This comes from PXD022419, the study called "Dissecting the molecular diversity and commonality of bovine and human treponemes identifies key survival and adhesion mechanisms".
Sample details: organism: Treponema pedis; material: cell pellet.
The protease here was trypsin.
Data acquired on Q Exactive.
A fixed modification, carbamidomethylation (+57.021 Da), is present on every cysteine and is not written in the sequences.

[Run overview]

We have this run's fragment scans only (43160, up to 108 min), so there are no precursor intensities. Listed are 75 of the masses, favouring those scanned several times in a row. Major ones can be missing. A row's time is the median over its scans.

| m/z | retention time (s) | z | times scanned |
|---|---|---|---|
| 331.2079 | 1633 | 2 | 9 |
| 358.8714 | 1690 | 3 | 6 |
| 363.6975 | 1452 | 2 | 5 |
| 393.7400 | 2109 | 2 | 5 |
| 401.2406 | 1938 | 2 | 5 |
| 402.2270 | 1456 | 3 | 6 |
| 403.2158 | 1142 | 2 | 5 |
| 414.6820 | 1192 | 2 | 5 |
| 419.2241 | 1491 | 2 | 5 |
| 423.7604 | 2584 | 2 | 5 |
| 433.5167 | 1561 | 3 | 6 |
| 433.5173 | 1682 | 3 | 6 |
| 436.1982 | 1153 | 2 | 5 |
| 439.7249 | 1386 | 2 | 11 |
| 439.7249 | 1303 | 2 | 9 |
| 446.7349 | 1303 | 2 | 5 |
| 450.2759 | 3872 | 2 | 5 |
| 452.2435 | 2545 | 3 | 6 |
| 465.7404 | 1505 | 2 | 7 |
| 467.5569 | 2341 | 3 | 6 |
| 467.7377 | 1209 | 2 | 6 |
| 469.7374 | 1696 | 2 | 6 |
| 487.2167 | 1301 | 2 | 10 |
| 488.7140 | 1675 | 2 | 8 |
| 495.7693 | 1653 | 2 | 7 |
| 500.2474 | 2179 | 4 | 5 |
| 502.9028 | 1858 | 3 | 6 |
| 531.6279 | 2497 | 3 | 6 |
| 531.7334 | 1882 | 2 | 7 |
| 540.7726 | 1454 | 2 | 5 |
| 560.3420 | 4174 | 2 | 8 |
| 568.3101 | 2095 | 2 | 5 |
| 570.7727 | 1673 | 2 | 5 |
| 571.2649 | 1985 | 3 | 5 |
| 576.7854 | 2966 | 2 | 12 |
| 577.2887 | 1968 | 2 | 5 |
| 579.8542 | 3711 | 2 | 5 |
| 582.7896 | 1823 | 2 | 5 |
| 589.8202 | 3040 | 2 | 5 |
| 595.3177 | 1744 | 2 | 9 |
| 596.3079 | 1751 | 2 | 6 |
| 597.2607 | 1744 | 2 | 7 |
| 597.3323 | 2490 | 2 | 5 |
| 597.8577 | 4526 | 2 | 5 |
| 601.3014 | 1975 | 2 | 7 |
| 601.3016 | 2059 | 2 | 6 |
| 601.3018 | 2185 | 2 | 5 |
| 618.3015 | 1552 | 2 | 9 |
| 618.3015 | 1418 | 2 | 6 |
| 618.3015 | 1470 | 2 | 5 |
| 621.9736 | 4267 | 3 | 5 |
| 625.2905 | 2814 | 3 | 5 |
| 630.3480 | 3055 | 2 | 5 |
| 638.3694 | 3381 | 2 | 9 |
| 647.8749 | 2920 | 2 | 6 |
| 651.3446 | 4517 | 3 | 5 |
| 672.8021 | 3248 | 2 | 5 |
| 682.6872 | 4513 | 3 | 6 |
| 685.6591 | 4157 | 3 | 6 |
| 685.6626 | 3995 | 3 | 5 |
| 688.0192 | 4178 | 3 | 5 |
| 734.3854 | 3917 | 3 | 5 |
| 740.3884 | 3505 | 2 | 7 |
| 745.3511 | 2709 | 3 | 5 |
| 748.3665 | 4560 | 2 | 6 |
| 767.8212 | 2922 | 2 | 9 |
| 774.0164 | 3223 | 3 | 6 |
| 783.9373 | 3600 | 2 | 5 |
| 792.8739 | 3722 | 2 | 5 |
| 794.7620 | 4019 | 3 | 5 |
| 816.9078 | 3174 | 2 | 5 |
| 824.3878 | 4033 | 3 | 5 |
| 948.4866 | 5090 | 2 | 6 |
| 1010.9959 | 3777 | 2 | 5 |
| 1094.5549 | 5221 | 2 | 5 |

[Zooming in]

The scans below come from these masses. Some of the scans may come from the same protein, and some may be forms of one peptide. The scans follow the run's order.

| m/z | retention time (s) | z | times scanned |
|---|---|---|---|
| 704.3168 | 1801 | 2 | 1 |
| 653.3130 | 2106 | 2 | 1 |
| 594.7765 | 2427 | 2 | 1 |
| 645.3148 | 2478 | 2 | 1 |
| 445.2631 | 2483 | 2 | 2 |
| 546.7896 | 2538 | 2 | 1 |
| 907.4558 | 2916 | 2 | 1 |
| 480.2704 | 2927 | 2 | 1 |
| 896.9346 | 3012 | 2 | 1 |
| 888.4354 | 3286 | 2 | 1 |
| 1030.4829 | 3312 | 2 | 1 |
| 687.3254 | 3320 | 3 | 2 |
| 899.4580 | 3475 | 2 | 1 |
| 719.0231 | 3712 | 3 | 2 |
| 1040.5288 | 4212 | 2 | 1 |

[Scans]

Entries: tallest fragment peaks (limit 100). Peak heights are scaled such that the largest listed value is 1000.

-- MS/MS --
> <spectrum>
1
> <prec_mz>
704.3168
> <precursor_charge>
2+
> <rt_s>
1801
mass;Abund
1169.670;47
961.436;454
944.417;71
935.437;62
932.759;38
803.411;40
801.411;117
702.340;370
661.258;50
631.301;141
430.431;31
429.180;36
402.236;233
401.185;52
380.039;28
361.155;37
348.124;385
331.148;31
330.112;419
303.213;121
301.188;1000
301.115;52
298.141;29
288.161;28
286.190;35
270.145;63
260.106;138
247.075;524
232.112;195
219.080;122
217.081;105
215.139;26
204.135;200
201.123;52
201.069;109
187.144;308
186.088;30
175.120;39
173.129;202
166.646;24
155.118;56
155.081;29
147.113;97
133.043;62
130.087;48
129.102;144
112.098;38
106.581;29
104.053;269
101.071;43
Peaks accounted for:
immonium M: 104.053
y1-18: 129.102
y1-17: 130.087
immonium C(cam): 133.043
y1: 147.113
int PG: 155.081
int TV-28: 173.129
int AN: 186.088
int TV: 201.123
y2: 204.135
int DT: 217.081
a2: 219.080
int VC-28: 232.112
b2: 247.075
int VC: 260.106
int AND: 301.115
y3: 301.188
b3-18: 330.112
b3: 348.124
int TVC: 361.155
y4: 402.236
b4-18: 429.180
y6: 631.301
y7: 702.340
y8: 801.411
y9-17: 944.417
y9: 961.436
Proposed sequence: MDTVCVANDTPGK
Assignment confidence: 99%

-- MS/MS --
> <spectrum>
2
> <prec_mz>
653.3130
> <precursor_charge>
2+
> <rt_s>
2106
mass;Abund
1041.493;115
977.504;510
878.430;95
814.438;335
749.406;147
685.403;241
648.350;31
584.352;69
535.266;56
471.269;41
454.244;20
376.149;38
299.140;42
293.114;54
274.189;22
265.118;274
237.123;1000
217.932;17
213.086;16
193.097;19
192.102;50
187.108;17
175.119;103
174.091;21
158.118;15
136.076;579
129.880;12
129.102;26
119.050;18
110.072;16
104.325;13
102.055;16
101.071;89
Peaks accounted for:
immonium E: 102.055
immonium Y: 136.076
y1: 175.119
a2: 237.123
b2: 265.118
y2: 274.189
int YE: 293.114
y4-64: 471.269
y4: 535.266
y5-64: 584.352
y5: 648.350
y6-64: 685.403
y6: 749.406
y7-64: 814.438
y7: 878.430
y8-64: 977.504
y8: 1041.493
Proposed sequence: TYYETINM[Oxidation]VR
Assignment confidence: 99%

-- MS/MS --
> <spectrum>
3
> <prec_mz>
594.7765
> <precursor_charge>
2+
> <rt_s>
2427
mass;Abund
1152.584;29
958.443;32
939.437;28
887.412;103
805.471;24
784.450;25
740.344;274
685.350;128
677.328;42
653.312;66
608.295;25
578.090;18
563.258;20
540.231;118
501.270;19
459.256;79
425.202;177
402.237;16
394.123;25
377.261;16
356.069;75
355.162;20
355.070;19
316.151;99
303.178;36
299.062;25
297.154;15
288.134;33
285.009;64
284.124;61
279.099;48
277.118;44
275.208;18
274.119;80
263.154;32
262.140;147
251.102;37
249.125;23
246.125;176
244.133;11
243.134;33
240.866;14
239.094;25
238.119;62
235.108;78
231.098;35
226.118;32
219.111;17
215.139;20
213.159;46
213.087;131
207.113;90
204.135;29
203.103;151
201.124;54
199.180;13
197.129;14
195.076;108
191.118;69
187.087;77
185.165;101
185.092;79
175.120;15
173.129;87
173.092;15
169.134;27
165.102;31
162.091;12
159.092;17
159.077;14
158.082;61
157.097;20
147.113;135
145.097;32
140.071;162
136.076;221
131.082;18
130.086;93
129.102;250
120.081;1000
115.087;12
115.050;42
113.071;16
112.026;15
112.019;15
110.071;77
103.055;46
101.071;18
Peaks accounted for:
immonium F: 120.081
y1-18: 129.102
y1-17: 130.086
immonium Y: 136.076
int TA-28: 145.097
y1: 147.113
int TA: 173.092
int SI-28: 173.129
int AF-28: 191.118
int SI: 201.124
a2: 203.103
int FS-28: 207.113
b2-18: 213.087
int AF: 219.111
b2: 231.098
int FS: 235.108
y2-18: 244.133
int DY-28: 251.102
y2: 262.140
int DY: 279.099
b3-18: 284.124
int SID: 316.151
int DYD: 394.123
y3: 425.202
y4: 540.231
y5: 653.312
y6: 740.344
y7: 887.412
y8: 958.443
Proposed sequence: ETAFSIDYDK
Assignment confidence: 99%

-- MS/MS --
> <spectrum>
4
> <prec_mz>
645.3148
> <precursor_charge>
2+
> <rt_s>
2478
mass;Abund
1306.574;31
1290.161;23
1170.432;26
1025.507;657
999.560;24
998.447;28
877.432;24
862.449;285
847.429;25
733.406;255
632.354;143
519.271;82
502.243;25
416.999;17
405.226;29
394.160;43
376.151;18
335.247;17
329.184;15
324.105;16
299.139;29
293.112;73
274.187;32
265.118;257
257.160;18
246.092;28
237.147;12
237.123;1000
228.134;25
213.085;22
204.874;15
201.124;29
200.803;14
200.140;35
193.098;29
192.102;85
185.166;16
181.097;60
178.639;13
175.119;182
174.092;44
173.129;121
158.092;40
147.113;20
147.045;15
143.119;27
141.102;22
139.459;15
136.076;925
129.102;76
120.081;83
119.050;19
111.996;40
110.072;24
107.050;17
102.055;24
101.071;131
Against scan 2, the neutral mass is about 16.00 Da lighter. The peaks in common include that scan's b2, y1 and y2. Shifted by that mass: scan 2's y4 to 519.271, y5 to 632.354, y6 to 733.406, y7 to 862.449, y8 to 1025.507.
Peaks accounted for:
immonium E: 102.055
immonium Y: 136.076
y1-17: 158.092
y1: 175.119
int IN-28: 200.140
int IN: 228.134
a2: 237.123
int NM: 246.092
y2-17: 257.160
b2: 265.118
y2: 274.187
int YE: 293.112
int TIN: 329.184
int YET-18: 376.151
int YET: 394.160
y3: 405.226
y4-17: 502.243
y4: 519.271
y5: 632.354
y6: 733.406
y7: 862.449
y8: 1025.507
Proposed sequence: TYYETINMVR
Assignment confidence: 99%

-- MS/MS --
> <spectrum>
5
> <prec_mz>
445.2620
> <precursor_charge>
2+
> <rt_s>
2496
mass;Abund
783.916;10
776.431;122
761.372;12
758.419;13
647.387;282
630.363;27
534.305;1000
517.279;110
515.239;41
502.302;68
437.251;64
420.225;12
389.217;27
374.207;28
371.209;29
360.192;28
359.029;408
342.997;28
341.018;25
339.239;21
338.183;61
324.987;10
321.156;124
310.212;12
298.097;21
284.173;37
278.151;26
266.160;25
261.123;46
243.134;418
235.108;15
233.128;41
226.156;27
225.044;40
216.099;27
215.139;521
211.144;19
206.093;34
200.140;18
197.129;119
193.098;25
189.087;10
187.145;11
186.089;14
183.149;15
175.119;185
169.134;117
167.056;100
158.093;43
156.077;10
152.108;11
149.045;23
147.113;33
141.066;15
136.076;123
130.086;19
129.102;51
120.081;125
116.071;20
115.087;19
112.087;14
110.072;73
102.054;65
Peaks accounted for:
immonium E: 102.054
immonium R-17: 112.087
immonium Y: 136.076
y1-17: 158.093
int PV-28: 169.134
y1: 175.119
int IP-28: 183.149
int PV: 197.129
int IP: 211.144
a2: 215.139
b2: 243.134
int IPV: 310.212
y2-17: 321.156
y2: 338.183
int PVY: 360.192
y3-17: 420.225
y3: 437.251
y4-17: 517.279
y4: 534.305
y5-17: 630.363
y5: 647.387
y6-18: 758.419
y6: 776.431
Proposed sequence: LEIPVYR
Assignment confidence: 99%
Further peaks fit a co-eluting peptide: KPYLITNADFVACHK/4 at m/z 444.98, with y1 147.113, b2 226.156, y2 284.173, b3 389.217, b4 502.302, y4 515.239, y6 761.372

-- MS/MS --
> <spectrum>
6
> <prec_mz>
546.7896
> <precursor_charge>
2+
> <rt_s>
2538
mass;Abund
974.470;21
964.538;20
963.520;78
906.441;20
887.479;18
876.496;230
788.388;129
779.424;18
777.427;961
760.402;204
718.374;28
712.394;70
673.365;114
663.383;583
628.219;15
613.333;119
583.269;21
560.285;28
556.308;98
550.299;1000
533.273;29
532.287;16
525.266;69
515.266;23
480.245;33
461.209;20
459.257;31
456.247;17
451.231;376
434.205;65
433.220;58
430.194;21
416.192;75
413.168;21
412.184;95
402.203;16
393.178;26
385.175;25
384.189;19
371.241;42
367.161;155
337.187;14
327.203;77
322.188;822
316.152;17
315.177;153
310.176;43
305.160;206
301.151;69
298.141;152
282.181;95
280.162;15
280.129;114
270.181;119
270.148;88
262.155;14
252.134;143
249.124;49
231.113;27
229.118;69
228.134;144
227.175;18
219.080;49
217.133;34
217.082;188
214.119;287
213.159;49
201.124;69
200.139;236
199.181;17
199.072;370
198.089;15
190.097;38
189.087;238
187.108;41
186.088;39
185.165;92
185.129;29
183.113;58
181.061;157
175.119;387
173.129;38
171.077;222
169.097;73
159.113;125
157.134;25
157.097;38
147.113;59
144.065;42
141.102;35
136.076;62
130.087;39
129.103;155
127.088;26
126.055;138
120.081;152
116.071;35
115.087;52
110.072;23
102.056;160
Peaks accounted for:
a1: 102.056
immonium F: 120.081
int SV-28: 159.113
int SV-18: 169.097
y1: 175.119
int IV-28: 185.165
int SV: 187.108
a2: 189.087
b2-18: 199.072
int NI-28: 200.139
int VE-28: 201.124
int IV: 213.159
int VN: 214.119
b2: 217.082
int NI: 228.134
int VE: 229.118
b3-18: 298.141
int SVN: 301.151
y2-17: 305.160
b3: 316.152
y2: 322.188
int VNI: 327.203
b4-18: 412.184
b4-17: 413.168
b4: 430.194
y3-18: 433.220
y3-17: 434.205
y3: 451.231
int NIVE: 456.247
b5-18: 525.266
y4-18: 532.287
y4-17: 533.273
y4: 550.299
y5: 663.383
y6-17: 760.402
y6: 777.427
y7: 876.496
y8: 963.520
Proposed sequence: ESVNIVEFR
Assignment confidence: 99%

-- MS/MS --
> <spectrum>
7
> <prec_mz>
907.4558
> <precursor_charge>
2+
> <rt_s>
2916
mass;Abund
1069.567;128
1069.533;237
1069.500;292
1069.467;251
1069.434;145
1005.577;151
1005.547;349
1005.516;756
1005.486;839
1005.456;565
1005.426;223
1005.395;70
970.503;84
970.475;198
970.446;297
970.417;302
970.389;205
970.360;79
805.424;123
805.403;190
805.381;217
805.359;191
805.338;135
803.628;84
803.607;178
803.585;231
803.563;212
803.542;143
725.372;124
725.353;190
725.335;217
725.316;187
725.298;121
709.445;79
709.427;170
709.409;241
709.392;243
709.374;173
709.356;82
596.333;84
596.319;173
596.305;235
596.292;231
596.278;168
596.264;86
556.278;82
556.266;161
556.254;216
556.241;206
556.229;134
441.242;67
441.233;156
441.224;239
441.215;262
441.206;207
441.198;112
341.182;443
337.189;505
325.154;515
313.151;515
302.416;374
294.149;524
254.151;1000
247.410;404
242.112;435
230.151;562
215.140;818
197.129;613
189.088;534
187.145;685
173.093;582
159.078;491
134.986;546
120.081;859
Peaks accounted for:
immonium F: 120.081
b2: 159.078
y2-64: 230.151
b3-18: 254.151
y2: 294.149
y3: 441.215
y4: 556.241
y7-64: 805.381
y8: 970.417
y9: 1069.500
Proposed sequence: GTLTATSIVTNAQDFM[Oxidation]K
Assignment confidence: 90%

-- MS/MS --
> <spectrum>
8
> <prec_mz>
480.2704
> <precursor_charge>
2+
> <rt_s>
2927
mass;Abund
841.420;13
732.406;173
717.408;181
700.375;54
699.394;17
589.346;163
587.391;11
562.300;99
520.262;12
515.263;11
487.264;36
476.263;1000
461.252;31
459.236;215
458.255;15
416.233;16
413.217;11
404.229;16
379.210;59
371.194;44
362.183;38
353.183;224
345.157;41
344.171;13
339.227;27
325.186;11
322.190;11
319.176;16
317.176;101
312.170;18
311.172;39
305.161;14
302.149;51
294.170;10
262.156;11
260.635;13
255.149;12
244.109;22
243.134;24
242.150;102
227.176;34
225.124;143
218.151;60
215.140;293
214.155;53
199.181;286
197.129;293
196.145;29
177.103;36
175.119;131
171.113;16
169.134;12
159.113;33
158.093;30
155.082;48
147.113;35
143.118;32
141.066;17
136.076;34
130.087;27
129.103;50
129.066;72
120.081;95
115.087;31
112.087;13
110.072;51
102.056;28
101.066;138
Peaks accounted for:
a1: 102.056
immonium R-17: 112.087
immonium F: 120.081
int PG: 155.082
y1-17: 158.093
y1: 175.119
int LQ-28: 214.155
a2: 215.140
b2-18: 225.124
int LQ: 242.150
b2: 243.134
int PGF: 302.149
y2-17: 305.161
y2: 322.190
b3-18: 353.183
y3-17: 362.183
b3: 371.194
y3: 379.210
y4-18: 458.255
y4-17: 459.236
y4: 476.263
y5: 589.346
y6-17: 700.375
y6: 717.408
Proposed sequence: ELQIPGFR
Assignment confidence: 99%
Further peaks fit a co-eluting peptide: LIGITGWAK/2 at m/z 479.79, with y1 147.113, y2 218.151, b2 227.176, y3 404.229, y4 461.252, y5 562.300, y7 732.406

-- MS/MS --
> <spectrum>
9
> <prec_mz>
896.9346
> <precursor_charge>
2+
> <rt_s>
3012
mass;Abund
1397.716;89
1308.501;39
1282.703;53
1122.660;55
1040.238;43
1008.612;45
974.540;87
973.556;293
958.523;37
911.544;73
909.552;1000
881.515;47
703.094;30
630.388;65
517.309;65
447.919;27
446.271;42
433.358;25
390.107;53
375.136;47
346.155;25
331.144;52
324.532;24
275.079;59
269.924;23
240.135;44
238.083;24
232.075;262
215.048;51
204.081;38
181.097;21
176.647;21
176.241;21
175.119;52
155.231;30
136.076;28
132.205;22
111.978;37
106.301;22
Peaks accounted for:
y1: 175.119
a2: 204.081
b2: 232.075
b3: 331.144
int CVD: 375.136
int DCN: 390.107
y4: 446.271
y5: 517.309
y6: 630.388
y9-64: 909.552
y9: 973.556
y11-64: 1122.660
y12-64: 1282.703
y13-64: 1397.716
Proposed sequence: ACVDCNVPM[Oxidation]VLAGTIR via the M+1 peak
Assignment confidence: 90%

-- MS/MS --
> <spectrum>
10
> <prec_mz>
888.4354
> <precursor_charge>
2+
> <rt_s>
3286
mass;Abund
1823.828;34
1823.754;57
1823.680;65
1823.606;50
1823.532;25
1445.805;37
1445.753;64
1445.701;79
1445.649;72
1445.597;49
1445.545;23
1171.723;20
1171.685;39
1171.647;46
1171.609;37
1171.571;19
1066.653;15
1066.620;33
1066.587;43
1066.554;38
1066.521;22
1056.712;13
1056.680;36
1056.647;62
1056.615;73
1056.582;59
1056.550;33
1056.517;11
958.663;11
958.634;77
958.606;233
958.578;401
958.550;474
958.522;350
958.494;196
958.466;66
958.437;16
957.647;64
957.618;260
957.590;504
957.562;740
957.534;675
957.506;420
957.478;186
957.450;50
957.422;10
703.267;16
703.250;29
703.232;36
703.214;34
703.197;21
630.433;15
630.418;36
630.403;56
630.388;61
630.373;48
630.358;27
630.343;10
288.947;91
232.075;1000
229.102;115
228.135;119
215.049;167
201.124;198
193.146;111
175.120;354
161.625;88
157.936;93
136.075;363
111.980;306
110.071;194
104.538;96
Peaks accounted for:
y1: 175.120
b2: 232.075
y6: 630.388
b6-17: 703.214
y9: 957.562
y10: 1056.615
y13: 1445.701
Proposed sequence: ACVDCNVPMVLAGTIR
Assignment confidence: 90%

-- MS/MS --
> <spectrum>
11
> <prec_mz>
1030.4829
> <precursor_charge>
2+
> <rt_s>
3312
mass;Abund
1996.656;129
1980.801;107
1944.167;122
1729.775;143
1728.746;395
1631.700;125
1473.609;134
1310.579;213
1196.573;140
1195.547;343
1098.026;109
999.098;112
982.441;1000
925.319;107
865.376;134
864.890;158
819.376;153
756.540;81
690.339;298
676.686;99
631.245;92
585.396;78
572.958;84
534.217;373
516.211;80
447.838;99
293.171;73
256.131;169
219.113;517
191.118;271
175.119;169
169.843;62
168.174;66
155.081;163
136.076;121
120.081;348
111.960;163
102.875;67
Peaks accounted for:
immonium F: 120.081
immonium Y: 136.076
int PG: 155.081
y1: 175.119
a2: 191.118
b2: 219.113
int PGT: 256.131
int PGTYD: 534.217
y6: 690.339
y7: 819.376
y15^2+: 864.890
y8: 982.441
y10: 1195.547
y11: 1310.579
y14: 1631.700
y15: 1728.746
Proposed sequence: FALPGTYDNVYEAQNAMR
Assignment confidence: 99%

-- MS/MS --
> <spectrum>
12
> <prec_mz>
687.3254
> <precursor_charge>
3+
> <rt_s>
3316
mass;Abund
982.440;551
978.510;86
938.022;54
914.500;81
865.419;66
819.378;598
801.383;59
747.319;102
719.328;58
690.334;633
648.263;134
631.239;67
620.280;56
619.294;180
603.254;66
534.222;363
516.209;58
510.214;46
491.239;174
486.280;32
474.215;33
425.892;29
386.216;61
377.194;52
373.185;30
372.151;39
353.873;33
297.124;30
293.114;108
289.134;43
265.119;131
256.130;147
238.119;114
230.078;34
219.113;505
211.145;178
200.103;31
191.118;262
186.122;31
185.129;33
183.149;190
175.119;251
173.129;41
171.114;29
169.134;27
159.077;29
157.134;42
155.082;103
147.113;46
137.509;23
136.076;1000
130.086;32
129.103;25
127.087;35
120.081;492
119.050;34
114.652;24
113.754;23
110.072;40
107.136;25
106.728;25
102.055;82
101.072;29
The same neutral mass as scan 11, at another charge and at about the same time. Recurring here: scan 11's b2, y1, y6, y7 and y8.
Peaks accounted for:
immonium Q: 101.072
immonium E: 102.055
immonium F: 120.081
int PG-28: 127.087
immonium Y: 136.076
int PG: 155.082
int AL-28: 157.134
int GT: 159.077
y1: 175.119
int LP-28: 183.149
int AL: 185.129
a2: 191.118
int AQ: 200.103
int LP: 211.145
b2: 219.113
int DN: 230.078
int PGT-18: 238.119
int PGT: 256.130
int TY: 265.119
y2-17: 289.134
int YE: 293.114
y3: 377.194
y4-17: 474.215
b5: 486.280
y4: 491.239
int PGTYD: 534.222
y5: 619.294
int PGTYDN: 648.263
y6: 690.334
y7: 819.378
b8: 865.419
y8: 982.440
Proposed sequence: FALPGTYDNVYEAQNAMR
Assignment confidence: 99%

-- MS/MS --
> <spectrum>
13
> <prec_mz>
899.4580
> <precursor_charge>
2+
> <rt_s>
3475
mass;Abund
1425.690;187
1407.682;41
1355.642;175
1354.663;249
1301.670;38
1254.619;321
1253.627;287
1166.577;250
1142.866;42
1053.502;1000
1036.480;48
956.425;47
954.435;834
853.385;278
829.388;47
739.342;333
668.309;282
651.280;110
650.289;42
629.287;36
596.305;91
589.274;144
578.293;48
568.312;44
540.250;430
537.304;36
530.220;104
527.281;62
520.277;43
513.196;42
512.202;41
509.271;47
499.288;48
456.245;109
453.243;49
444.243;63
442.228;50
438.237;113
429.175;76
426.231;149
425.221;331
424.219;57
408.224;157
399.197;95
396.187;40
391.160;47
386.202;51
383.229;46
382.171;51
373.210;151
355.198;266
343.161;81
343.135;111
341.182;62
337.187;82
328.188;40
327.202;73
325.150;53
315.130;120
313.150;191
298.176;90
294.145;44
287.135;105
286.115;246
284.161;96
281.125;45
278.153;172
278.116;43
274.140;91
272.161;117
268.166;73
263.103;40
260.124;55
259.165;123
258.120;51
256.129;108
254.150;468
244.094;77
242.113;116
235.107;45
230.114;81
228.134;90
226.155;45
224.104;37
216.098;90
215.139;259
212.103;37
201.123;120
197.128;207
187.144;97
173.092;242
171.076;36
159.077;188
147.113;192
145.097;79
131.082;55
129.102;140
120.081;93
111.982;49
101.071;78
Compared with scan 7, the neutral mass is about 16.00 Da lighter. Shared peaks include that scan's b2. Moved by the same mass: scan 7's y2 to 278.153, y3 to 425.221, y4 to 540.250, y8 to 954.435, y9 to 1053.502.
Peaks accounted for:
immonium Q: 101.071
immonium F: 120.081
y1-18: 129.102
a2: 131.082
int TA-28: 145.097
y1: 147.113
b2: 159.077
int TA: 173.092
int TL-28: 187.144
int TL-18: 197.128
int SI: 201.123
int TL: 215.139
int TN: 216.098
int DF-28: 235.107
int ATS-18: 242.113
int QD: 244.094
b3-18: 254.150
int TAT-18: 256.129
int ATS: 260.124
int DF: 263.103
b3: 272.161
int TAT: 274.140
y2: 278.153
int TNA: 287.135
int AQD: 315.130
b4-18: 355.198
b4: 373.210
int VTNA: 386.202
int QDF: 391.160
y3: 425.221
b5-18: 426.231
int NAQD: 429.175
b5: 444.243
b6-18: 527.281
y4: 540.250
y5-18: 650.289
y5-17: 651.280
y5: 668.309
y6: 739.342
y7: 853.385
y8: 954.435
y9-17: 1036.480
y9: 1053.502
y10: 1166.577
y11: 1253.627
y12: 1354.663
y13-18: 1407.682
y13: 1425.690
Proposed sequence: GTLTATSIVTNAQDFMK
Assignment confidence: 99%

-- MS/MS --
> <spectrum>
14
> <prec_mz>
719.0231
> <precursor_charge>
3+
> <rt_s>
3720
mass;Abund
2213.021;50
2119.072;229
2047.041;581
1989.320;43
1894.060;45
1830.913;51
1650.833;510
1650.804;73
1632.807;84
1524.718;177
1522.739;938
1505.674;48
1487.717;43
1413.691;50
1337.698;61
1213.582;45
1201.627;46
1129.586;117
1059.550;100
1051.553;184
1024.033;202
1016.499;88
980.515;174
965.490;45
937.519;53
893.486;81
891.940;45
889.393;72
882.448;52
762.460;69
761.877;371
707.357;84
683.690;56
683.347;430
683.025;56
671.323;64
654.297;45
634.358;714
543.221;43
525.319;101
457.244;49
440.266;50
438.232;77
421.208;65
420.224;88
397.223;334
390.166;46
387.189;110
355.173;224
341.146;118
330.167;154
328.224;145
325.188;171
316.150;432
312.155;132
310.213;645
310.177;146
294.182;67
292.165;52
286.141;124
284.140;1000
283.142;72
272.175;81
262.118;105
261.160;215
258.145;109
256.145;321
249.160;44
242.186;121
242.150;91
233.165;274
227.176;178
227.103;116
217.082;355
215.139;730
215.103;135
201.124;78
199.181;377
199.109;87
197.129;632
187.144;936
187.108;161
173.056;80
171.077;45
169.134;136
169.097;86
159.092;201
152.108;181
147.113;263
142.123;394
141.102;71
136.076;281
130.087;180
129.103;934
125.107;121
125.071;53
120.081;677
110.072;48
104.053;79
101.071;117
Peaks accounted for:
immonium H: 110.072
immonium F: 120.081
y1-18: 129.103
y1-17: 130.087
immonium Y: 136.076
y1: 147.113
b2: 173.056
a3: 258.145
b3: 286.141
y2: 294.182
y3: 457.244
y5: 683.347
y15^2+: 891.940
y8: 1016.499
y9: 1129.586
y11: 1337.698
Proposed sequence: DGISPANYHALSVFPEYFK
Assignment confidence: 90%
Further peaks fit a co-eluting peptide: LTLLTDVAPWIKPENMASMKPVQYK/4 at m/z 719.14, with b2 215.139, y2 310.177, b3 328.224, y3 438.232, y5 634.358, y13 1522.739, y14 1650.833

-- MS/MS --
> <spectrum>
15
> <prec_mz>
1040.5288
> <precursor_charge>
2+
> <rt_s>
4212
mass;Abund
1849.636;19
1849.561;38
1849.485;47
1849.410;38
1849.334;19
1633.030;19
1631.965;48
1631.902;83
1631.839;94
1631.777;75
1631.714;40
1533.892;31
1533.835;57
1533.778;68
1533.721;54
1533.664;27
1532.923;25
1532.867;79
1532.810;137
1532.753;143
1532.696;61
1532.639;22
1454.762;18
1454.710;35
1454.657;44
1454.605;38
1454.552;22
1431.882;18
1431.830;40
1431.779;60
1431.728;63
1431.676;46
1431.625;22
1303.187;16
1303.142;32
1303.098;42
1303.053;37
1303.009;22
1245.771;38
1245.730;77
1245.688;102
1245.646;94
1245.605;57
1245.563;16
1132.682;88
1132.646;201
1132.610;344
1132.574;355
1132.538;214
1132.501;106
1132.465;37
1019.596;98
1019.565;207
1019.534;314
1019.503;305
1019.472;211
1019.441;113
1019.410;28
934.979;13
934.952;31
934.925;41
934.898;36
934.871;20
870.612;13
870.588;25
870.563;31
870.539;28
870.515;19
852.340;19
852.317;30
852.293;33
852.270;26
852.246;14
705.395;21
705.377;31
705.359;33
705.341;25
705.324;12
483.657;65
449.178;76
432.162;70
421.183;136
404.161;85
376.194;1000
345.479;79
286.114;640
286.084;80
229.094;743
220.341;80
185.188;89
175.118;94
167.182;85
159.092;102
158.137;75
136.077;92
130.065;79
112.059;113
Peaks accounted for:
immonium Y: 136.077
immonium W: 159.092
y1: 175.118
b2: 229.094
b3: 286.114
y4: 376.194
a4: 421.183
b4: 449.178
y7: 705.359
y11: 1019.503
y12: 1132.610
y13: 1245.688
y14: 1431.779
y15: 1532.810
y16: 1631.902
Proposed sequence: NNGYVTWILGSAVTLDGGSR
Assignment confidence: 99%

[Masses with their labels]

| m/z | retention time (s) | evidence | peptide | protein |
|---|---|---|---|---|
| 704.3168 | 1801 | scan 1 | MDTVCVANDTPGK | LOR/SDH bifunctional protein (S6A2V6) |
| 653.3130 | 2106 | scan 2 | TYYETINM[Oxidation]VR | LOR/SDH bifunctional protein (S6A2V6) |
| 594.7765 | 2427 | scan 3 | ETAFSIDYDK | LOR/SDH bifunctional protein (S6A2V6) |
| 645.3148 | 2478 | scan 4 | TYYETINMVR | LOR/SDH bifunctional protein (S6A2V6) |
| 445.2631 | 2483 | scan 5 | LEIPVYR | LOR/SDH bifunctional protein (S6A2V6) |
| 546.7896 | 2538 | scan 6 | ESVNIVEFR | LOR/SDH bifunctional protein (S6A2V6) |
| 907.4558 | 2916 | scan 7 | GTLTATSIVTNAQDFM[Oxidation]K | LOR/SDH bifunctional protein (S6A2V6) |
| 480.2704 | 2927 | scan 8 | ELQIPGFR | tig |
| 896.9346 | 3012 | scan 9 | ACVDCNVPM[Oxidation]VLAGTIR via the M+1 peak | LOR/SDH bifunctional protein (S6A2V6) |
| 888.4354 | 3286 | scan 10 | ACVDCNVPMVLAGTIR | LOR/SDH bifunctional protein (S6A2V6) |
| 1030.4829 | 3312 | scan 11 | FALPGTYDNVYEAQNAMR | LOR/SDH bifunctional protein (S6A2V6) |
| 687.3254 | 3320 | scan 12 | FALPGTYDNVYEAQNAMR | LOR/SDH bifunctional protein (S6A2V6) |
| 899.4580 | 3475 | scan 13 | GTLTATSIVTNAQDFMK | LOR/SDH bifunctional protein (S6A2V6) |
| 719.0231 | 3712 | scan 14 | DGISPANYHALSVFPEYFK | LOR/SDH bifunctional protein (S6A2V6) |
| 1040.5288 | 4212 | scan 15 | NNGYVTWILGSAVTLDGGSR | LOR/SDH bifunctional protein (S6A2V6) |

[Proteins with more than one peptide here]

- Scans 1, 2, 3, 4, 5, 6, 7, 9, 10, 11, 12, 13, 14 and 15: 10 peptides of LOR/SDH bifunctional protein (TPE_0505, S6A2V6, Treponema pedis). These scans cover residues 4-10, 33-51, 64-85, 131-140, 151-170, 219-228, 249-264, 267-284 and 341-357 of its 365 residues.